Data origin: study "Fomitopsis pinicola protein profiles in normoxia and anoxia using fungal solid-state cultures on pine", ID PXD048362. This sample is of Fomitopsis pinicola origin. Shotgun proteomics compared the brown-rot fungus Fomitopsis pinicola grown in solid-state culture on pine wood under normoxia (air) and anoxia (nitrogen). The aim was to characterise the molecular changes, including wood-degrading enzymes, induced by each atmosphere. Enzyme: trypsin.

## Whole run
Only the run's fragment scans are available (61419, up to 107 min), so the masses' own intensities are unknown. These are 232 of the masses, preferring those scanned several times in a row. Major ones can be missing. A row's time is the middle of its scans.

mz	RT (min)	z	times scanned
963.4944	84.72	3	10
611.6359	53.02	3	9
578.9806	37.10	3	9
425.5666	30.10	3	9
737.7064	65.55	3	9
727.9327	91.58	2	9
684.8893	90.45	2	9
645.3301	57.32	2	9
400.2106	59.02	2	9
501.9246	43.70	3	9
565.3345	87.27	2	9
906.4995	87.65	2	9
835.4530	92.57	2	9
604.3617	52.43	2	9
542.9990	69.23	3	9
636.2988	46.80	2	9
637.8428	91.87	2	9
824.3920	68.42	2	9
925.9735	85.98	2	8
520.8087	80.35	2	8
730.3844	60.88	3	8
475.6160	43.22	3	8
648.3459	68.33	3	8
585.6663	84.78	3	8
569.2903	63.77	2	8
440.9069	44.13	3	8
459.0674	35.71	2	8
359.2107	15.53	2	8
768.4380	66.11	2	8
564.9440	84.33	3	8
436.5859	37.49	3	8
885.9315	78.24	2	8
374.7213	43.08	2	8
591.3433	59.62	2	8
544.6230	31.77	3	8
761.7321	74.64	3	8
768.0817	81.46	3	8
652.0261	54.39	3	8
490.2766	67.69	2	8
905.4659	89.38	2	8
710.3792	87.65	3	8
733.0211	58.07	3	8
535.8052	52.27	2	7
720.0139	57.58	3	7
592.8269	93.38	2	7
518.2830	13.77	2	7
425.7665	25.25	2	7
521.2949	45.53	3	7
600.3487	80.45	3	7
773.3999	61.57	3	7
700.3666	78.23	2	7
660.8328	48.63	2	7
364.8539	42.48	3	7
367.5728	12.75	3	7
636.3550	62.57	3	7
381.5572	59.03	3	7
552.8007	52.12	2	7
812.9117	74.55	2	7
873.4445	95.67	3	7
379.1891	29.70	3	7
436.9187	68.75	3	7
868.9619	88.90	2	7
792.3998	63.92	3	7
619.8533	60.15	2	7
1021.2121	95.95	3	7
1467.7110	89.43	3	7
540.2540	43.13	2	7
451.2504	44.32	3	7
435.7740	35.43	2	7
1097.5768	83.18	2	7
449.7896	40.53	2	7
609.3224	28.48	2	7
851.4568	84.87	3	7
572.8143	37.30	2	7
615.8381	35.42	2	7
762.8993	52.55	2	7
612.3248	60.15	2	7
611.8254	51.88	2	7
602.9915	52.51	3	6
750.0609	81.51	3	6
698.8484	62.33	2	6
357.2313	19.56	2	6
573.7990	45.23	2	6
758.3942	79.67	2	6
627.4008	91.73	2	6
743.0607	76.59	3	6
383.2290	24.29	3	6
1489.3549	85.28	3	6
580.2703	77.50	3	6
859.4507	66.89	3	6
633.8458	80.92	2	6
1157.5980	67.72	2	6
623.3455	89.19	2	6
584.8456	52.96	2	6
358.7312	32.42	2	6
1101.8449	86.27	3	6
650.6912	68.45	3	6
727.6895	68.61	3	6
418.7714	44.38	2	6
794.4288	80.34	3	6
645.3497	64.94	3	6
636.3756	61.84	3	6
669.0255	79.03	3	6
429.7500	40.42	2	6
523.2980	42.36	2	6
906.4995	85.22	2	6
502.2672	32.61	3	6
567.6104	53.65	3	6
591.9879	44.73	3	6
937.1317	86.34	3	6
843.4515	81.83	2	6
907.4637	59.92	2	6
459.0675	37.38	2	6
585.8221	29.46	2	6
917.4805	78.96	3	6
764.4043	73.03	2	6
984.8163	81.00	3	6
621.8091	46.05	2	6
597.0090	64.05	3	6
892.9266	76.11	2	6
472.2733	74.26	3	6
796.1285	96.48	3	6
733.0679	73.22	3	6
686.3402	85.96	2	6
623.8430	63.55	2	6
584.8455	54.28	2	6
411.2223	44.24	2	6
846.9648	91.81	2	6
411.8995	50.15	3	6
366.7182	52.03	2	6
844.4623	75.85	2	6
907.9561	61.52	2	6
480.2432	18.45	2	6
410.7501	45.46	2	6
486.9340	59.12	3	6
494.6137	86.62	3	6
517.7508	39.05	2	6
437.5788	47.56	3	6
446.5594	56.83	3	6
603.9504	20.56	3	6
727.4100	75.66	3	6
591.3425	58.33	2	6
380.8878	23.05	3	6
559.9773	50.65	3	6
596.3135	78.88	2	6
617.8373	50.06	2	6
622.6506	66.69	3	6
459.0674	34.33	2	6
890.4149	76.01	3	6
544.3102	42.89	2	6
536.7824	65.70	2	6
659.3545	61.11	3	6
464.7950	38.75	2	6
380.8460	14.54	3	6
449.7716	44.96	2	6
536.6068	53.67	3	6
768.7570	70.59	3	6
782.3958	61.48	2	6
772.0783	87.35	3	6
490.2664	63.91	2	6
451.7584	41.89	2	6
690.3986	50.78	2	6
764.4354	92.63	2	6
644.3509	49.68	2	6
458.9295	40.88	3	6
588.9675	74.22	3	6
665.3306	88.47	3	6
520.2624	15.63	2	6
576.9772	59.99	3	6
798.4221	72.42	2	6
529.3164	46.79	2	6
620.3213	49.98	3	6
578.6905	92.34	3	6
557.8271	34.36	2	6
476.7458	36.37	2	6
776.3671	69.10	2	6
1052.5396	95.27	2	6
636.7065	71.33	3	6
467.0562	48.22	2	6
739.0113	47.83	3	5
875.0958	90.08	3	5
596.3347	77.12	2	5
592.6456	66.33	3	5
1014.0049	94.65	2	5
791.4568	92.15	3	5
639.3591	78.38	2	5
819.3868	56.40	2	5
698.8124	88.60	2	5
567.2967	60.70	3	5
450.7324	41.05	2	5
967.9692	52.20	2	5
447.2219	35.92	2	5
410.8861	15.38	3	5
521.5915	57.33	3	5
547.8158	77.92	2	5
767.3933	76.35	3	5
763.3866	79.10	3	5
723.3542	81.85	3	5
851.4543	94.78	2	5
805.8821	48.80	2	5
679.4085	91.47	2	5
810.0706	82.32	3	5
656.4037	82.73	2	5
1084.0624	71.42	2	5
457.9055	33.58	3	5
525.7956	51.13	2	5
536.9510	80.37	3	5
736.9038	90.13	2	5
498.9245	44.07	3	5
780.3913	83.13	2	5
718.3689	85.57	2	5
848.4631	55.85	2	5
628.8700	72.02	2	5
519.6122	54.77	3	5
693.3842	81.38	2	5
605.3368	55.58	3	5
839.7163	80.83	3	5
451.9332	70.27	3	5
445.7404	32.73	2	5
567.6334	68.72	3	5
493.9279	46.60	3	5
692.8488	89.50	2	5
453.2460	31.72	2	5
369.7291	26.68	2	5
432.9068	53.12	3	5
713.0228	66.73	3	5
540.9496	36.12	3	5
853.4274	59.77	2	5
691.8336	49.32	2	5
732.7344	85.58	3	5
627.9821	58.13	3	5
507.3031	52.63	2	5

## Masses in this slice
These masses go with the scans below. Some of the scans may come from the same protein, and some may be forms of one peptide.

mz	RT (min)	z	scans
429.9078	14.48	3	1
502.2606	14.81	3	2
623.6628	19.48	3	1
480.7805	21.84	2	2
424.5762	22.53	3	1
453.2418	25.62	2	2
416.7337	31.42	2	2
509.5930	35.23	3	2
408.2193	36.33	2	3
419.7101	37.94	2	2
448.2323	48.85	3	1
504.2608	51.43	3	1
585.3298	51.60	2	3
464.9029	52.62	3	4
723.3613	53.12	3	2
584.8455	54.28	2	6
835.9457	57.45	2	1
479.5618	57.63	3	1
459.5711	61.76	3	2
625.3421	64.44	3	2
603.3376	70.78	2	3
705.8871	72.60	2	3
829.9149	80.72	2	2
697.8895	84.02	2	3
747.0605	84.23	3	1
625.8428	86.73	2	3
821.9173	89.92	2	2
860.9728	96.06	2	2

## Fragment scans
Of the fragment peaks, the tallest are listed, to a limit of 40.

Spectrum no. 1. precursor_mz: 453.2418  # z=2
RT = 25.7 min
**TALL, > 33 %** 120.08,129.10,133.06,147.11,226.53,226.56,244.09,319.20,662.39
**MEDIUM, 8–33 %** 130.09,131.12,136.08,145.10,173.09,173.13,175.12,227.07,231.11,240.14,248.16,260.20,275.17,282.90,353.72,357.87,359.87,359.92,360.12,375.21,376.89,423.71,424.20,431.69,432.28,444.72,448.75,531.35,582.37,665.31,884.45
Peak assignments: 147.11 y1+, 248.16 y2+, 319.20 y3+, 432.28 y4+, 531.35 y5+, 662.39 y6+, 244.09 b2+, 129.10 y1-H2O+, 130.09 y1-NH3+, 227.07 b2-NH3+
Candidate sequences: {"DQMVIATK": "almost certain, 99%"}

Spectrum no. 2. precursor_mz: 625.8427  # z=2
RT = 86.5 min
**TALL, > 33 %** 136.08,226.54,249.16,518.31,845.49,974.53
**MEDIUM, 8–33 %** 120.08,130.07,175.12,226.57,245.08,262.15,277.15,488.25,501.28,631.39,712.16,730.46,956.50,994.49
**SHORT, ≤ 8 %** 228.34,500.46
Peak assignments: 175.12 y1+, 518.31 y4+, 631.39 y5+, 730.46 y6+, 845.49 y7+, 974.53 y8+, 277.15 b2+, 501.28 y4-NH3+, 249.16 a2+, 245.08 internal-ED, 120.08 immonium F, 136.08 immonium Y
Candidate sequences: {"YLEDVLPFVR": "almost certain, 99%"}

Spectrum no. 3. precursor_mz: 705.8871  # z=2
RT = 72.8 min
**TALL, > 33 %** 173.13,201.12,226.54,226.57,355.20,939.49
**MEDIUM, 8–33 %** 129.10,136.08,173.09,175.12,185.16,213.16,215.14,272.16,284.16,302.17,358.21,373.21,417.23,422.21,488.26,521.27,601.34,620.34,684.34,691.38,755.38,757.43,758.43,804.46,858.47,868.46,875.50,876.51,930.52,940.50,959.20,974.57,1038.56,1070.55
Peak assignments: 422.21 y3+, 521.27 y4+, 684.34 y5+, 755.38 y6+, 868.46 y7+, 939.49 y8+, 1038.56 y9+, 201.12 b2+, 302.17 b3+, 373.21 b4+, 129.10 y1-H2O+, 358.21 y3-CH4SO+, 620.34 y5-CH4SO+, 691.38 y6-CH4SO+, 804.46 y7-CH4SO+, 875.50 y8-CH4SO+, 974.57 y9-CH4SO+, 284.16 b3-H2O+, 355.20 b4-H2O+, 173.13 a2+, 173.09 internal-TA, 215.14 internal-IT, 272.16 internal-TAV, 136.08 immonium Y
Candidate sequences: {"SITAVALAYVM[Oxidation]QK": "almost certain, 98%"}

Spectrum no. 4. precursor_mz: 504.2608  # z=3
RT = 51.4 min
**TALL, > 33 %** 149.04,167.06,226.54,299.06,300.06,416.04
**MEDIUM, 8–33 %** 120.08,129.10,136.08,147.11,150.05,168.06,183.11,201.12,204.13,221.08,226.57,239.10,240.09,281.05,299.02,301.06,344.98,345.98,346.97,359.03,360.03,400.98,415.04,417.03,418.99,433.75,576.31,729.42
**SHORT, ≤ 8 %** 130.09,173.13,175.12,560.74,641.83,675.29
Peak assignments: 147.11 y1+, 204.13 y2+, 729.42 y7+, 433.75 y8++, 576.31 y11++, 641.83 y12++, 129.10 y1-H2O+, 130.09 y1-NH3+, 201.12 a2+
Candidate sequences: {"EVMDGLHNLVAQGK": "highly likely, 90%"}

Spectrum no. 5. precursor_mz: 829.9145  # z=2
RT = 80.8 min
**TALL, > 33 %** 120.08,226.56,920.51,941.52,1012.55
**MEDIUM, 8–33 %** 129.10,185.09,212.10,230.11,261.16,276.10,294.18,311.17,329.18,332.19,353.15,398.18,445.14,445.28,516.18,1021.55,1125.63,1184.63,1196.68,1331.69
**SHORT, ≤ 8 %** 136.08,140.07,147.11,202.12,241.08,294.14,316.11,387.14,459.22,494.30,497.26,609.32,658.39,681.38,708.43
Peak assignments: 147.11 y1+, 261.16 y3+, 332.19 y4+, 445.28 y5+, 658.39 y7+, 941.52 y9+, 1012.55 y10+, 1125.63 y11+, 1196.68 y12+, 316.11 b3+, 129.10 y1-H2O+, 241.08 b2-H2O+, 445.14 b4-H2O+, 516.18 b5-H2O+, 276.10 internal-GM[Oxidation]A, 398.18 internal-PWN
Candidate sequences: {"EEGM[Oxidation]ALAPWNVLAGGK": "almost certain, 99%"}
Probable second peptide in the scan: QTVFYTPDTITVFK (2+), giving 230.11 b2+, 294.18 y2+, 329.18 b3+, 708.43 y6+, 920.51 y8+, 1021.55 y9+, 1331.69 y11+

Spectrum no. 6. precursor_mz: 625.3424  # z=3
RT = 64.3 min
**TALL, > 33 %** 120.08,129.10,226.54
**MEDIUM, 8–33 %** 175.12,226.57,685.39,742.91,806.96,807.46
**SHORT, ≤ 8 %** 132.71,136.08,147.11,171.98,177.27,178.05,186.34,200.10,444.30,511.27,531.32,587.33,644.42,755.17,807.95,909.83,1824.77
Peak assignments: 175.12 y1+, 444.30 y4+, 531.32 y5+, 644.42 y6+, 685.39 y12++, 742.91 y13++, 806.96 y14++, 587.33 y15+++, 120.08 immonium F, 807.46 y14++ 13C
Candidate sequences: {"GGFKDTRPEELLSGVLR": "more likely than not, 65%", "GGFKDTRPEEILSGVLR": "less likely, 25%"}
Mass alone cannot separate the I and L versions.

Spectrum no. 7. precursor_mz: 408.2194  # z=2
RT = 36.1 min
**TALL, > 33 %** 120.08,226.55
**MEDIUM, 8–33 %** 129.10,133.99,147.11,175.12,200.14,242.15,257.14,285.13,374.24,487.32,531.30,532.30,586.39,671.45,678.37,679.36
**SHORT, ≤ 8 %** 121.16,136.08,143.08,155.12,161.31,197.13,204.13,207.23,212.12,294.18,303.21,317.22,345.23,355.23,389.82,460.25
Peak assignments: none made
Candidate sequences: unassigned

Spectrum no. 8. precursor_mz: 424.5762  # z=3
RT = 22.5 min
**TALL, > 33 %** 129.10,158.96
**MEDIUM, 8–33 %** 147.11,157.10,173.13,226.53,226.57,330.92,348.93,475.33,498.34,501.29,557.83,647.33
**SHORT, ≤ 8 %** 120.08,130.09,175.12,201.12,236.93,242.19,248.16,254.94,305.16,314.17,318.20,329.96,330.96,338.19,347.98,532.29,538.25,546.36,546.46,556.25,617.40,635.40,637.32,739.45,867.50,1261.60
Peak assignments: 147.11 y1+, 475.33 y4+, 546.36 y5+, 617.40 y6+, 201.12 b2+, 338.19 b3+, 556.25 b5+, 129.10 y1-H2O+, 130.09 y1-NH3+, 538.25 b5-H2O+, 637.32 b6-H2O+, 173.13 a2+
Candidate sequences: {"SLHMSVAASLKK": "almost certain, 99%"}

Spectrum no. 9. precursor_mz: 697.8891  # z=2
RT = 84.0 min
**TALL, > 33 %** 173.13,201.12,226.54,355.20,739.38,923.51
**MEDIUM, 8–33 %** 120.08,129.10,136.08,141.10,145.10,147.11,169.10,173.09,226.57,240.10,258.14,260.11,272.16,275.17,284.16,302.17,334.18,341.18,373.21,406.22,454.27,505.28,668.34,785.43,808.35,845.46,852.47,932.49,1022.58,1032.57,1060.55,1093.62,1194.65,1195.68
Relative to scan 3, the neutral mass is about 16.00 Da lighter. The peaks in common include scan 3's b2+, b3+ and b4+. Shifted by that mass: scan 3's y3+ to 406.22, y4+ to 505.28, y5+ to 668.34, y6+ to 739.38, y7+ to 852.47.
Peak assignments: 147.11 y1+, 275.17 y2+, 406.22 y3+, 505.28 y4+, 668.34 y5+, 739.38 y6+, 852.47 y7+, 923.51 y8+, 1022.58 y9+, 1093.62 y10+, 1194.65 y11+, 201.12 b2+, 302.17 b3+, 373.21 b4+, 129.10 y1-H2O+, 258.14 y2-NH3+, 284.16 b3-H2O+, 355.20 b4-H2O+, 454.27 b5-H2O+, 173.13 a2+, 145.10 internal-TA-CO, 173.09 internal-TA, 260.11 internal-MQ, 272.16 internal-TAV, 334.18 internal-AYV, 136.08 immonium Y
Candidate sequences: {"SITAVALAYVMQK": "almost certain, 98%"}

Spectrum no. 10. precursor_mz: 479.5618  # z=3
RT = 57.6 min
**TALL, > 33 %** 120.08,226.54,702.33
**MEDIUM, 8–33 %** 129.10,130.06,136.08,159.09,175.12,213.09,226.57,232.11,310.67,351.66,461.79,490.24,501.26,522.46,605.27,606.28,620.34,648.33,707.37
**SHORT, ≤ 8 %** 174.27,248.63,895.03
Peak assignments: 175.12 y1+, 490.24 y3+, 605.27 y4+, 702.33 y5+, 351.66 y5++, 501.26 b4+, 648.33 b5+, 213.09 internal-PD, 120.08 immonium F, 159.09 immonium W
Candidate sequences: {"GRTWFSPDWER": "almost certain, 99%"}

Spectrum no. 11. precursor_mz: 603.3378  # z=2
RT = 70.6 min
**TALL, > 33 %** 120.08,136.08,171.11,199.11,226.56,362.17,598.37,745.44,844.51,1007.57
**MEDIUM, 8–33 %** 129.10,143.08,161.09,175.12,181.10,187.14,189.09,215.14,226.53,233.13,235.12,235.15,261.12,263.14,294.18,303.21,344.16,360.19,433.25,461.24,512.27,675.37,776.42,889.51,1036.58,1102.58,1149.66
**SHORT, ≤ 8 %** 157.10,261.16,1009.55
Peak assignments: 175.12 y1+, 598.37 y6+, 745.44 y7+, 844.51 y8+, 1007.57 y9+, 199.11 b2+, 362.17 b3+, 461.24 b4+, 181.10 b2-H2O+, 344.16 b3-H2O+, 171.11 a2+, 433.25 a4+, 129.10 internal-VG-CO, 157.10 internal-VG, 233.13 internal-PY-CO, 235.15 internal-YV-CO, 261.12 internal-PY, 263.14 internal-YV, 360.19 internal-PYV, 120.08 immonium F, 136.08 immonium Y
Candidate sequences: {"TPYVFPIVGGR": "more likely than not, 80%", "TPYVFPVIGGR": "less likely, 5%"}
More than one sequence is compatible with the scan.
Probable second peptide in the scan: STMGGNLLFLTGTVDKR (3+), giving 189.09 b2+, 303.21 y2+, 776.42 y7+, 889.51 y8+, 1036.58 y9+, 1149.66 y10+

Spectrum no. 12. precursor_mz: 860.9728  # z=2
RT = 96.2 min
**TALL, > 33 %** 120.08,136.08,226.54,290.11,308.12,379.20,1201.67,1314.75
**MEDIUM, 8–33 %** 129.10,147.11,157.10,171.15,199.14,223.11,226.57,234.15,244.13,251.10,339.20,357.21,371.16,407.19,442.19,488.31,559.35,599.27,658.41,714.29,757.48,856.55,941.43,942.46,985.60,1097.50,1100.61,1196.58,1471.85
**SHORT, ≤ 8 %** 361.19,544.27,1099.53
Peak assignments: 147.11 y1+, 488.31 y4+, 559.35 y5+, 658.41 y6+, 251.10 b2+, 308.12 b3+, 129.10 y1-H2O+, 290.11 b3-H2O+, 223.11 a2+, 136.08 immonium Y
Candidate sequences: {"YSGILTDEAIVADLLK": "highly likely, 90%"}

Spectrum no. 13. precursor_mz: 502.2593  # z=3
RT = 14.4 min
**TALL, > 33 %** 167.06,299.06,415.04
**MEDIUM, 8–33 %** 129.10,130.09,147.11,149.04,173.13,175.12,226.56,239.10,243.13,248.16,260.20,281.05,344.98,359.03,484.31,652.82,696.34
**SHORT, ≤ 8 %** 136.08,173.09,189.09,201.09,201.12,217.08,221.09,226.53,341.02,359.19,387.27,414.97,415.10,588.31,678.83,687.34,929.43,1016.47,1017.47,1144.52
Peak assignments: none made
Candidate sequences: none found

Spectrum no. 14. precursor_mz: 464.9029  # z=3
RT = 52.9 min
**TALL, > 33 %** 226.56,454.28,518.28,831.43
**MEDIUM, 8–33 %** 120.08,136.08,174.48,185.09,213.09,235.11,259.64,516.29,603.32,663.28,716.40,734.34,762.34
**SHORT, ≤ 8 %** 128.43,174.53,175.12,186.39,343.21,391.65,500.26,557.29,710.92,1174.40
Peak assignments: 175.12 y1+, 518.28 y4+, 259.64 y4++, 663.28 b5+, 762.34 b6+, 454.28 y4-CH4SO+, 500.26 y4-H2O+, 557.29 y9-NH3++, 235.11 a2+, 120.08 immonium F
Candidate sequences: {"DFERDVIPM[Oxidation]VR": "highly likely, 90%"}

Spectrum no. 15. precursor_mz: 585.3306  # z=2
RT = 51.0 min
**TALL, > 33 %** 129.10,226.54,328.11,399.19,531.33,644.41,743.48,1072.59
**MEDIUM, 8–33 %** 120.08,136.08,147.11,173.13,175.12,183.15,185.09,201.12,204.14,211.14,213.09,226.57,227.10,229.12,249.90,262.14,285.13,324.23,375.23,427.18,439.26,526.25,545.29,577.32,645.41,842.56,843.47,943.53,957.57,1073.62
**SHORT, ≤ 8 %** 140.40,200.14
Peak assignments: 175.12 y1+, 531.33 y5+, 644.41 y6+, 743.48 y7+, 842.56 y8+, 957.57 y9+, 1072.59 y10+, 213.09 b2+, 328.11 b3+, 427.18 b4+, 526.25 b5+, 185.09 a2+, 399.19 a4+
Candidate sequences: {"PDDVVIVSAVR": "almost certain, 99%"}

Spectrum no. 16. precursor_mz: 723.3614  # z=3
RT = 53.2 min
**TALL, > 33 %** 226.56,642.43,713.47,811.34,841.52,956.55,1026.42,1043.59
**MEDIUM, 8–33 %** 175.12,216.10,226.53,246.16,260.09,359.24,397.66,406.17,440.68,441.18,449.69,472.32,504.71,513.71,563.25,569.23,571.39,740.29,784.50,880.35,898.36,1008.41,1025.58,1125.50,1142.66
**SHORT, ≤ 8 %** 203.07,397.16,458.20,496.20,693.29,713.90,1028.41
Peak assignments: 175.12 y1+, 246.16 y2+, 359.24 y3+, 472.32 y4+, 571.39 y5+, 642.43 y6+, 713.47 y7+, 784.50 y8+, 841.52 y9+, 956.55 y10+, 1043.59 y11+, 1142.66 y12+, 260.09 b3+, 569.23 b6+, 740.29 b8+, 811.34 b9+, 406.17 b9++, 898.36 b10+, 1026.42 b11+, 513.71 b11++, 1125.50 b12+, 563.25 b12++, 1025.58 y11-H2O+, 397.16 b9-H2O++, 397.66 b9-NH3++, 880.35 b10-H2O+, 440.68 b10-H2O++, 441.18 b10-NH3++, 1008.41 b11-H2O+, 504.71 b11-H2O++, 203.07 internal-SD, 216.10 internal-SQ
Candidate sequences: {"DGSTHAGNASQVSDGAAAVILAR": "almost certain, 99%"}

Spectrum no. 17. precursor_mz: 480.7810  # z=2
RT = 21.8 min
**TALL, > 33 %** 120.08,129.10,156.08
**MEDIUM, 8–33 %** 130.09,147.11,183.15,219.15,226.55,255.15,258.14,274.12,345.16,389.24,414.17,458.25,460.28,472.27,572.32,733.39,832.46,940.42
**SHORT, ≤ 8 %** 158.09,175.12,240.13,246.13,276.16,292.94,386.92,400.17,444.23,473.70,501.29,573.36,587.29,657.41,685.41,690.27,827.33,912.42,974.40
Peak assignments: 147.11 y1+, 276.16 y2+, 389.24 y3+, 460.28 y4+, 573.36 y5+, 733.39 y6+, 832.46 y7+, 501.29 b4+, 572.32 b5+, 685.41 b6+, 129.10 y1-H2O+, 130.09 y1-NH3+, 258.14 y2-H2O+, 657.41 a6+, 472.27 precursor-NH3++, 345.16 internal-C[Carbamidomethyl]LA, 444.23 internal-VC[Carbamidomethyl]LA, 458.25 internal-C[Carbamidomethyl]LAL
Candidate sequences: {"KVC[Carbamidomethyl]LALEK": "almost certain, 99%"}

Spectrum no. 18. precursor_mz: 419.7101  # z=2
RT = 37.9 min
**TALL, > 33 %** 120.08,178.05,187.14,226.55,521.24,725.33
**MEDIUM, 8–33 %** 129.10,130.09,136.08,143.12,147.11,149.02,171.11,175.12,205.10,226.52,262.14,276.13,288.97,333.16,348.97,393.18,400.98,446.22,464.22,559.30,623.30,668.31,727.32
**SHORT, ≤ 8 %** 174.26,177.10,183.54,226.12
Peak assignments: 147.11 y1+, 262.14 y2+, 393.18 y3+, 464.22 y4+, 521.24 y5+, 668.31 y6+, 725.33 y7+, 171.11 b2+, 129.10 y1-H2O+, 130.09 y1-NH3+, 143.12 a2+, 177.10 internal-GF-CO, 205.10 internal-GF, 276.13 internal-FGA, 333.16 internal-GFGA, 120.08 immonium F
Candidate sequences: {"IGFGAMDK": "almost certain, 99%"}

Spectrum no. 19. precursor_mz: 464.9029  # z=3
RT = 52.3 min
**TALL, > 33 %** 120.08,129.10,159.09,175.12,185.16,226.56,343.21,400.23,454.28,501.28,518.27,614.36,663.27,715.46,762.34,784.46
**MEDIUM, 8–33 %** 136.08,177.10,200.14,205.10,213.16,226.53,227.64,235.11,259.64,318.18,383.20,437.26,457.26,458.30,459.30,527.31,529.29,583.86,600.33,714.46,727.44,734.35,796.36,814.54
Same precursor as scan 14. The peaks in common include that scan's b5+, b6+, y1+, y4+ and y4++.
Peak assignments: 175.12 y1+, 518.27 y4+, 259.64 y4++, 501.28 y8++, 663.27 b5+, 762.34 b6+, 454.28 y4-CH4SO+, 227.64 y4-CH4SO++, 235.11 a2+, 120.08 immonium F
Candidate sequences: {"DFERDVIPM[Oxidation]VR": "almost certain, 99%"}

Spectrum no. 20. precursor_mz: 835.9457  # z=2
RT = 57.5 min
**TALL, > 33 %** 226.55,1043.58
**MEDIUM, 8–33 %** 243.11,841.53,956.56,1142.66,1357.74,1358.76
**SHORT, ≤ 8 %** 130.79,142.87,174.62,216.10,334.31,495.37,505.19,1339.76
Against scan 16, the neutral mass is about 497.19 Da lighter. Recurring here: scan 16's y9+, y10+, y11+ and y12+. Shifted by that mass: that scan's b8+ to 243.11 (b3+ here).
Peak assignments: 841.53 y9+, 956.56 y10+, 1043.58 y11+, 1142.66 y12+, 1357.74 y14+, 243.11 b3+, 216.10 internal-SQ
Candidate sequences: {"AGNASQVSDGAAAVILAR": "highly likely, 90%"}

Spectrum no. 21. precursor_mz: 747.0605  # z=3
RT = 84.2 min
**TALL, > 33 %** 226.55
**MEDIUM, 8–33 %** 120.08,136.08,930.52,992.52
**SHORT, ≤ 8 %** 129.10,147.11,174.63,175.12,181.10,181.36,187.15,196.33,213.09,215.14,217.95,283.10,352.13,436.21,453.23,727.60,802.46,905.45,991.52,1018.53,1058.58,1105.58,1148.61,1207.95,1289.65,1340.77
Peak assignments: 175.12 y1+, 802.46 y6+, 930.52 y8+, 1058.58 y9+, 453.23 b8++, 120.08 immonium F, 136.08 immonium Y
Candidate sequences: {"M[Oxidation]ANKTPFVIYQGAWSILQR": "highly likely, 90%"}

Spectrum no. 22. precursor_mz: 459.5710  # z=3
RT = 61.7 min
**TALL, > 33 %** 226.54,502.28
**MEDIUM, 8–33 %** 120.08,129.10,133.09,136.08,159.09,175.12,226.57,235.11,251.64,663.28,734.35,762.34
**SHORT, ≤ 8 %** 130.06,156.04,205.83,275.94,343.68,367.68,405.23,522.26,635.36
Against scan 14, the neutral mass is about 16.00 Da lighter. Shared peaks include that scan's b5+, b6+ and y1+. Moved by the same mass, divided by the ion's charge: that scan's y4+ to 502.28, y4++ to 251.64.
Peak assignments: 175.12 y1+, 405.23 y3+, 502.28 y4+, 251.64 y4++, 663.28 b5+, 762.34 b6+, 235.11 a2+, 734.35 a6+, 120.08 immonium F
Candidate sequences: {"DFERDVIPMVR": "almost certain, 99%"}

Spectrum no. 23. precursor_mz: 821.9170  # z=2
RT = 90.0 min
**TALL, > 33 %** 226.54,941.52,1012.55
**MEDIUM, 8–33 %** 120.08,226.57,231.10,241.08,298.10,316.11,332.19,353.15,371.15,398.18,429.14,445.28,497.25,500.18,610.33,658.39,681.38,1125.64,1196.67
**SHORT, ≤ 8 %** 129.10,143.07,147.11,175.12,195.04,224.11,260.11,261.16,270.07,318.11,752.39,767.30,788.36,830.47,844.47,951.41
Relative to scan 5, the neutral mass is about 15.99 Da lighter. The peaks in common include that scan's y3+, y4+, y5+, y7+, y9+, y10+, y11+ and y12+.
Peak assignments: 147.11 y1+, 261.16 y3+, 332.19 y4+, 445.28 y5+, 658.39 y7+, 844.47 y8+, 941.52 y9+, 1012.55 y10+, 1125.64 y11+, 1196.67 y12+, 316.11 b3+, 129.10 y1-H2O+, 241.08 b2-H2O+, 298.10 b3-H2O+, 429.14 b4-H2O+, 500.18 b5-H2O+, 231.10 a2+, 260.11 internal-GMA, 318.11 internal-EGM, 398.18 internal-PWN, 610.33 internal-PWNVL
Candidate sequences: {"EEGMALAPWNVLAGGK": "almost certain, 99%"}

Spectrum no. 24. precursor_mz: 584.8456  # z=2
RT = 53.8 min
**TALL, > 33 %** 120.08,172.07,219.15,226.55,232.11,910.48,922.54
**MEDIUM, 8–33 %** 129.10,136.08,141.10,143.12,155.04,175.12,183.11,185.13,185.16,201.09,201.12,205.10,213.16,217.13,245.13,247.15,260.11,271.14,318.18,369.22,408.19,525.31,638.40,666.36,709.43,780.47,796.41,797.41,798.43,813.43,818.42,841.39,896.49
Peak assignments: 175.12 y1+, 369.22 y3+, 525.31 y5+, 638.40 y6+, 709.43 y7+, 780.47 y8+, 922.54 y10+, 247.15 b2+, 318.18 b3+, 219.15 a2+, 120.08 immonium F
Candidate sequences: {"FVAAAAIGVPPR": "almost certain, 99%"}

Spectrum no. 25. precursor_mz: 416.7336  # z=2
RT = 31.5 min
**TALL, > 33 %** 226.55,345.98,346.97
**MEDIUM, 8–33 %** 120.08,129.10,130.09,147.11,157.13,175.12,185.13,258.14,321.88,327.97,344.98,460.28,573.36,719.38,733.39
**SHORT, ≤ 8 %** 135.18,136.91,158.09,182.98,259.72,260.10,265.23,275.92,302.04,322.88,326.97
Against scan 17, the neutral mass is about 128.09 Da lighter. Shared peaks include scan 17's y1+, y4+, y5+ and y6+.
Peak assignments: 147.11 y1+, 460.28 y4+, 573.36 y5+, 733.39 y6+, 260.10 b2+, 129.10 y1-H2O+, 130.09 y1-NH3+, 258.14 y2-H2O+
Candidate sequences: {"VC[Carbamidomethyl]LALEK": "highly likely, 95%"}

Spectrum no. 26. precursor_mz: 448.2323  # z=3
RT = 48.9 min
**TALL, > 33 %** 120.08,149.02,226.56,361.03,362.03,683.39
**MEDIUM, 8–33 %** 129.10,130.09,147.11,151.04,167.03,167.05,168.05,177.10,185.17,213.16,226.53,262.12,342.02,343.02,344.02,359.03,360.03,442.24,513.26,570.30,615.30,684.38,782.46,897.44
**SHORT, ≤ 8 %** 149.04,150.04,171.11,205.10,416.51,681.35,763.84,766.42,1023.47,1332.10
Compared with scan 18, the neutral mass is about 504.27 Da heavier. The peaks in common include that scan's b2+ and y1+. Shifted by that mass: scan 18's y2+ to 766.42 (y7+ here), y3+ to 897.44 (y8+ here).
Peak assignments: 147.11 y1+, 766.42 y7+, 897.44 y8+, 513.26 y10++, 615.30 y12++, 171.11 b2+, 129.10 y1-H2O+, 130.09 y1-NH3+, 120.08 immonium F
Candidate sequences: {"IGFGAMDKAASFK": "almost certain, 99%"}

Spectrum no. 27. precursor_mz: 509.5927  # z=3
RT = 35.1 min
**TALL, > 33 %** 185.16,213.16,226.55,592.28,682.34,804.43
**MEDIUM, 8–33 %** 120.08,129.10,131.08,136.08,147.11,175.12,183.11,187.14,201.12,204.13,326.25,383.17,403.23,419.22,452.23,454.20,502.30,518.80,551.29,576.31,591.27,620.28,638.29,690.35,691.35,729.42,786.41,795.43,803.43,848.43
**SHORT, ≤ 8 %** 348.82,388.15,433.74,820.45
Relative to scan 4, the neutral mass is about 16.00 Da heavier. Recurring here: scan 4's y1+, y2+, y7+, y8++ and y11++.
Peak assignments: 147.11 y1+, 204.13 y2+, 403.23 y4+, 502.30 y5+, 729.42 y7+, 433.74 y8++, 518.80 y10++, 576.31 y11++, 129.10 y1-H2O+, 201.12 a2+
Candidate sequences: {"EVM[Oxidation]DGLHNLVAQGK": "highly likely, 90%"}
Probable second peptide in the scan: SSHAAPSPLMVYNR (3+), giving 175.12 y1+, 383.17 b4+, 454.20 b5+, 551.29 y4+, 638.29 b7+, 682.34 y5+, 848.43 b9+

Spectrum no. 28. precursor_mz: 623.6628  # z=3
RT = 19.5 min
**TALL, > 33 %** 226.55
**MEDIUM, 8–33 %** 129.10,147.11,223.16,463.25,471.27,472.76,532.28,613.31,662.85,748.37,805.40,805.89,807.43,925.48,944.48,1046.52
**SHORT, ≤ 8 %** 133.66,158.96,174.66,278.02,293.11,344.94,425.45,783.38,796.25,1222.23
Peak assignments: 147.11 y1+, 807.43 y7+, 944.48 y8+, 472.76 y8++, 471.27 b5+, 925.48 b9+, 463.25 b9++, 613.31 b11++, 662.85 b12++, 748.37 b14++, 805.40 b15++, 129.10 y1-H2O+
Candidate sequences: {"RGSGIPQQTHYVGNNIK": "almost certain, 99%"}

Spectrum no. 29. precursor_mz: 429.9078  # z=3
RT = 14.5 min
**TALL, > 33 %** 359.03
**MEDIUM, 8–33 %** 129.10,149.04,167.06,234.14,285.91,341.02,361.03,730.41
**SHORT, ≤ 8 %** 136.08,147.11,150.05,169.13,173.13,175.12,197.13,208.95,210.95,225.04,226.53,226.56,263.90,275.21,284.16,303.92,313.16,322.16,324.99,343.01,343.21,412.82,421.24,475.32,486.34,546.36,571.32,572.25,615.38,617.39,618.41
Compared with scan 8, the neutral mass is about 15.99 Da heavier. The peaks in common include scan 8's y1+, y4+, y5+ and y6+. Moved by the same mass: that scan's b5+ to 572.25.
Peak assignments: 147.11 y1+, 275.21 y2+, 475.32 y4+, 546.36 y5+, 617.39 y6+, 572.25 b5+, 129.10 y1-H2O+, 173.13 a2+
Candidate sequences: {"SLHM[Oxidation]SVAASLKK": "highly likely, 90%"}

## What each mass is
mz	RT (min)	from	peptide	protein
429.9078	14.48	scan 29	SLHM[Oxidation]SVAASLKK	NADP-dependent oxidoreductase domain-containing protein (S8EAD7)
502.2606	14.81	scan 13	not assigned	-
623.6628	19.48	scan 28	RGSGIPQQTHYVGNNIK	NADP-dependent oxidoreductase domain-containing protein (S8EAD7)
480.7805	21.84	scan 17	KVC[Carbamidomethyl]LALEK	NADP-dependent oxidoreductase domain-containing protein (S8EAD7)
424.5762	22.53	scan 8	SLHMSVAASLKK	NADP-dependent oxidoreductase domain-containing protein (S8EAD7)
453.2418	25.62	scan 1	DQMVIATK	NADP-dependent oxidoreductase domain-containing protein (S8EAD7)
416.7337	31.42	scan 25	VC[Carbamidomethyl]LALEK	NADP-dependent oxidoreductase domain-containing protein (S8EAD7)
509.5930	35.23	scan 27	EVM[Oxidation]DGLHNLVAQGK	NADP-dependent oxidoreductase domain-containing protein (S8EAD7)
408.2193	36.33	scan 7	not assigned	-
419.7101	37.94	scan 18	IGFGAMDK	NADP-dependent oxidoreductase domain-containing protein (S8EAD7)
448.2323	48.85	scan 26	IGFGAMDKAASFK	NADP-dependent oxidoreductase domain-containing protein (S8EAD7)
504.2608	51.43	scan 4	EVMDGLHNLVAQGK	NADP-dependent oxidoreductase domain-containing protein (S8EAD7)
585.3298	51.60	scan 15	PDDVVIVSAVR	Thiolase (S8E9B6)
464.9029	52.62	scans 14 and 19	DFERDVIPM[Oxidation]VR	NADP-dependent oxidoreductase domain-containing protein (S8EAD7)
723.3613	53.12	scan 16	DGSTHAGNASQVSDGAAAVILAR	Thiolase (S8E9B6)
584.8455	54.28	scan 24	FVAAAAIGVPPR	Thiolase (S8E9B6)
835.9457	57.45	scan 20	AGNASQVSDGAAAVILAR	Thiolase (S8E9B6)
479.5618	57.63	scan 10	GRTWFSPDWER	NADP-dependent oxidoreductase domain-containing protein (S8EAD7)
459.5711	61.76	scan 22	DFERDVIPMVR	NADP-dependent oxidoreductase domain-containing protein (S8EAD7)
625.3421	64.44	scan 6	GGFKDTRPEELLSGVLR (I or L uncertain)	Thiolase (S8E9B6)
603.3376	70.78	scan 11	TPYVFPIVGGR (uncertain)	NADP-dependent oxidoreductase domain-containing protein (S8EAD7), if the peptide is right
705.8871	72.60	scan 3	SITAVALAYVM[Oxidation]QK	NADP-dependent oxidoreductase domain-containing protein (S8EAD7)
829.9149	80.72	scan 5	EEGM[Oxidation]ALAPWNVLAGGK	NADP-dependent oxidoreductase domain-containing protein (S8EAD7)
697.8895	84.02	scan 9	SITAVALAYVMQK	NADP-dependent oxidoreductase domain-containing protein (S8EAD7)
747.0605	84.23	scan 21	M[Oxidation]ANKTPFVIYQGAWSILQR	NADP-dependent oxidoreductase domain-containing protein (S8EAD7)
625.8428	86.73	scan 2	YLEDVLPFVR	NADP-dependent oxidoreductase domain-containing protein (S8EAD7)
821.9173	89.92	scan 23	EEGMALAPWNVLAGGK	NADP-dependent oxidoreductase domain-containing protein (S8EAD7)
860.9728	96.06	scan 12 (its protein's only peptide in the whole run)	YSGILTDEAIVADLLK	glutathione transferase (A0A165MVK5) (rests on one peptide)

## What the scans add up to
- Scans 1, 2, 3, 4, 5, 8, 9, 10, 14, 17, 18, 19, 21, 22, 23, 25, 26, 27, 28 and 29: 14 peptides of NADP-dependent oxidoreductase domain-containing protein (FOMPIDRAFT_1023018, S8EAD7, Fomitopsis schrenkii). These scans cover residues 46-58, 97-104, 111-139, 161-174, 197-242, 259-269, 275-282, 291-303 and 337-346 of its 383 residues. Scan 11 may belong here too.
- Scans 6, 15, 16, 20 and 24: 5 peptides of Thiolase (FOMPIDRAFT_1029944, S8E9B6, Fomitopsis schrenkii). These scans cover residues 22-32, 41-57, 257-279 and 294-305 of its 412 residues.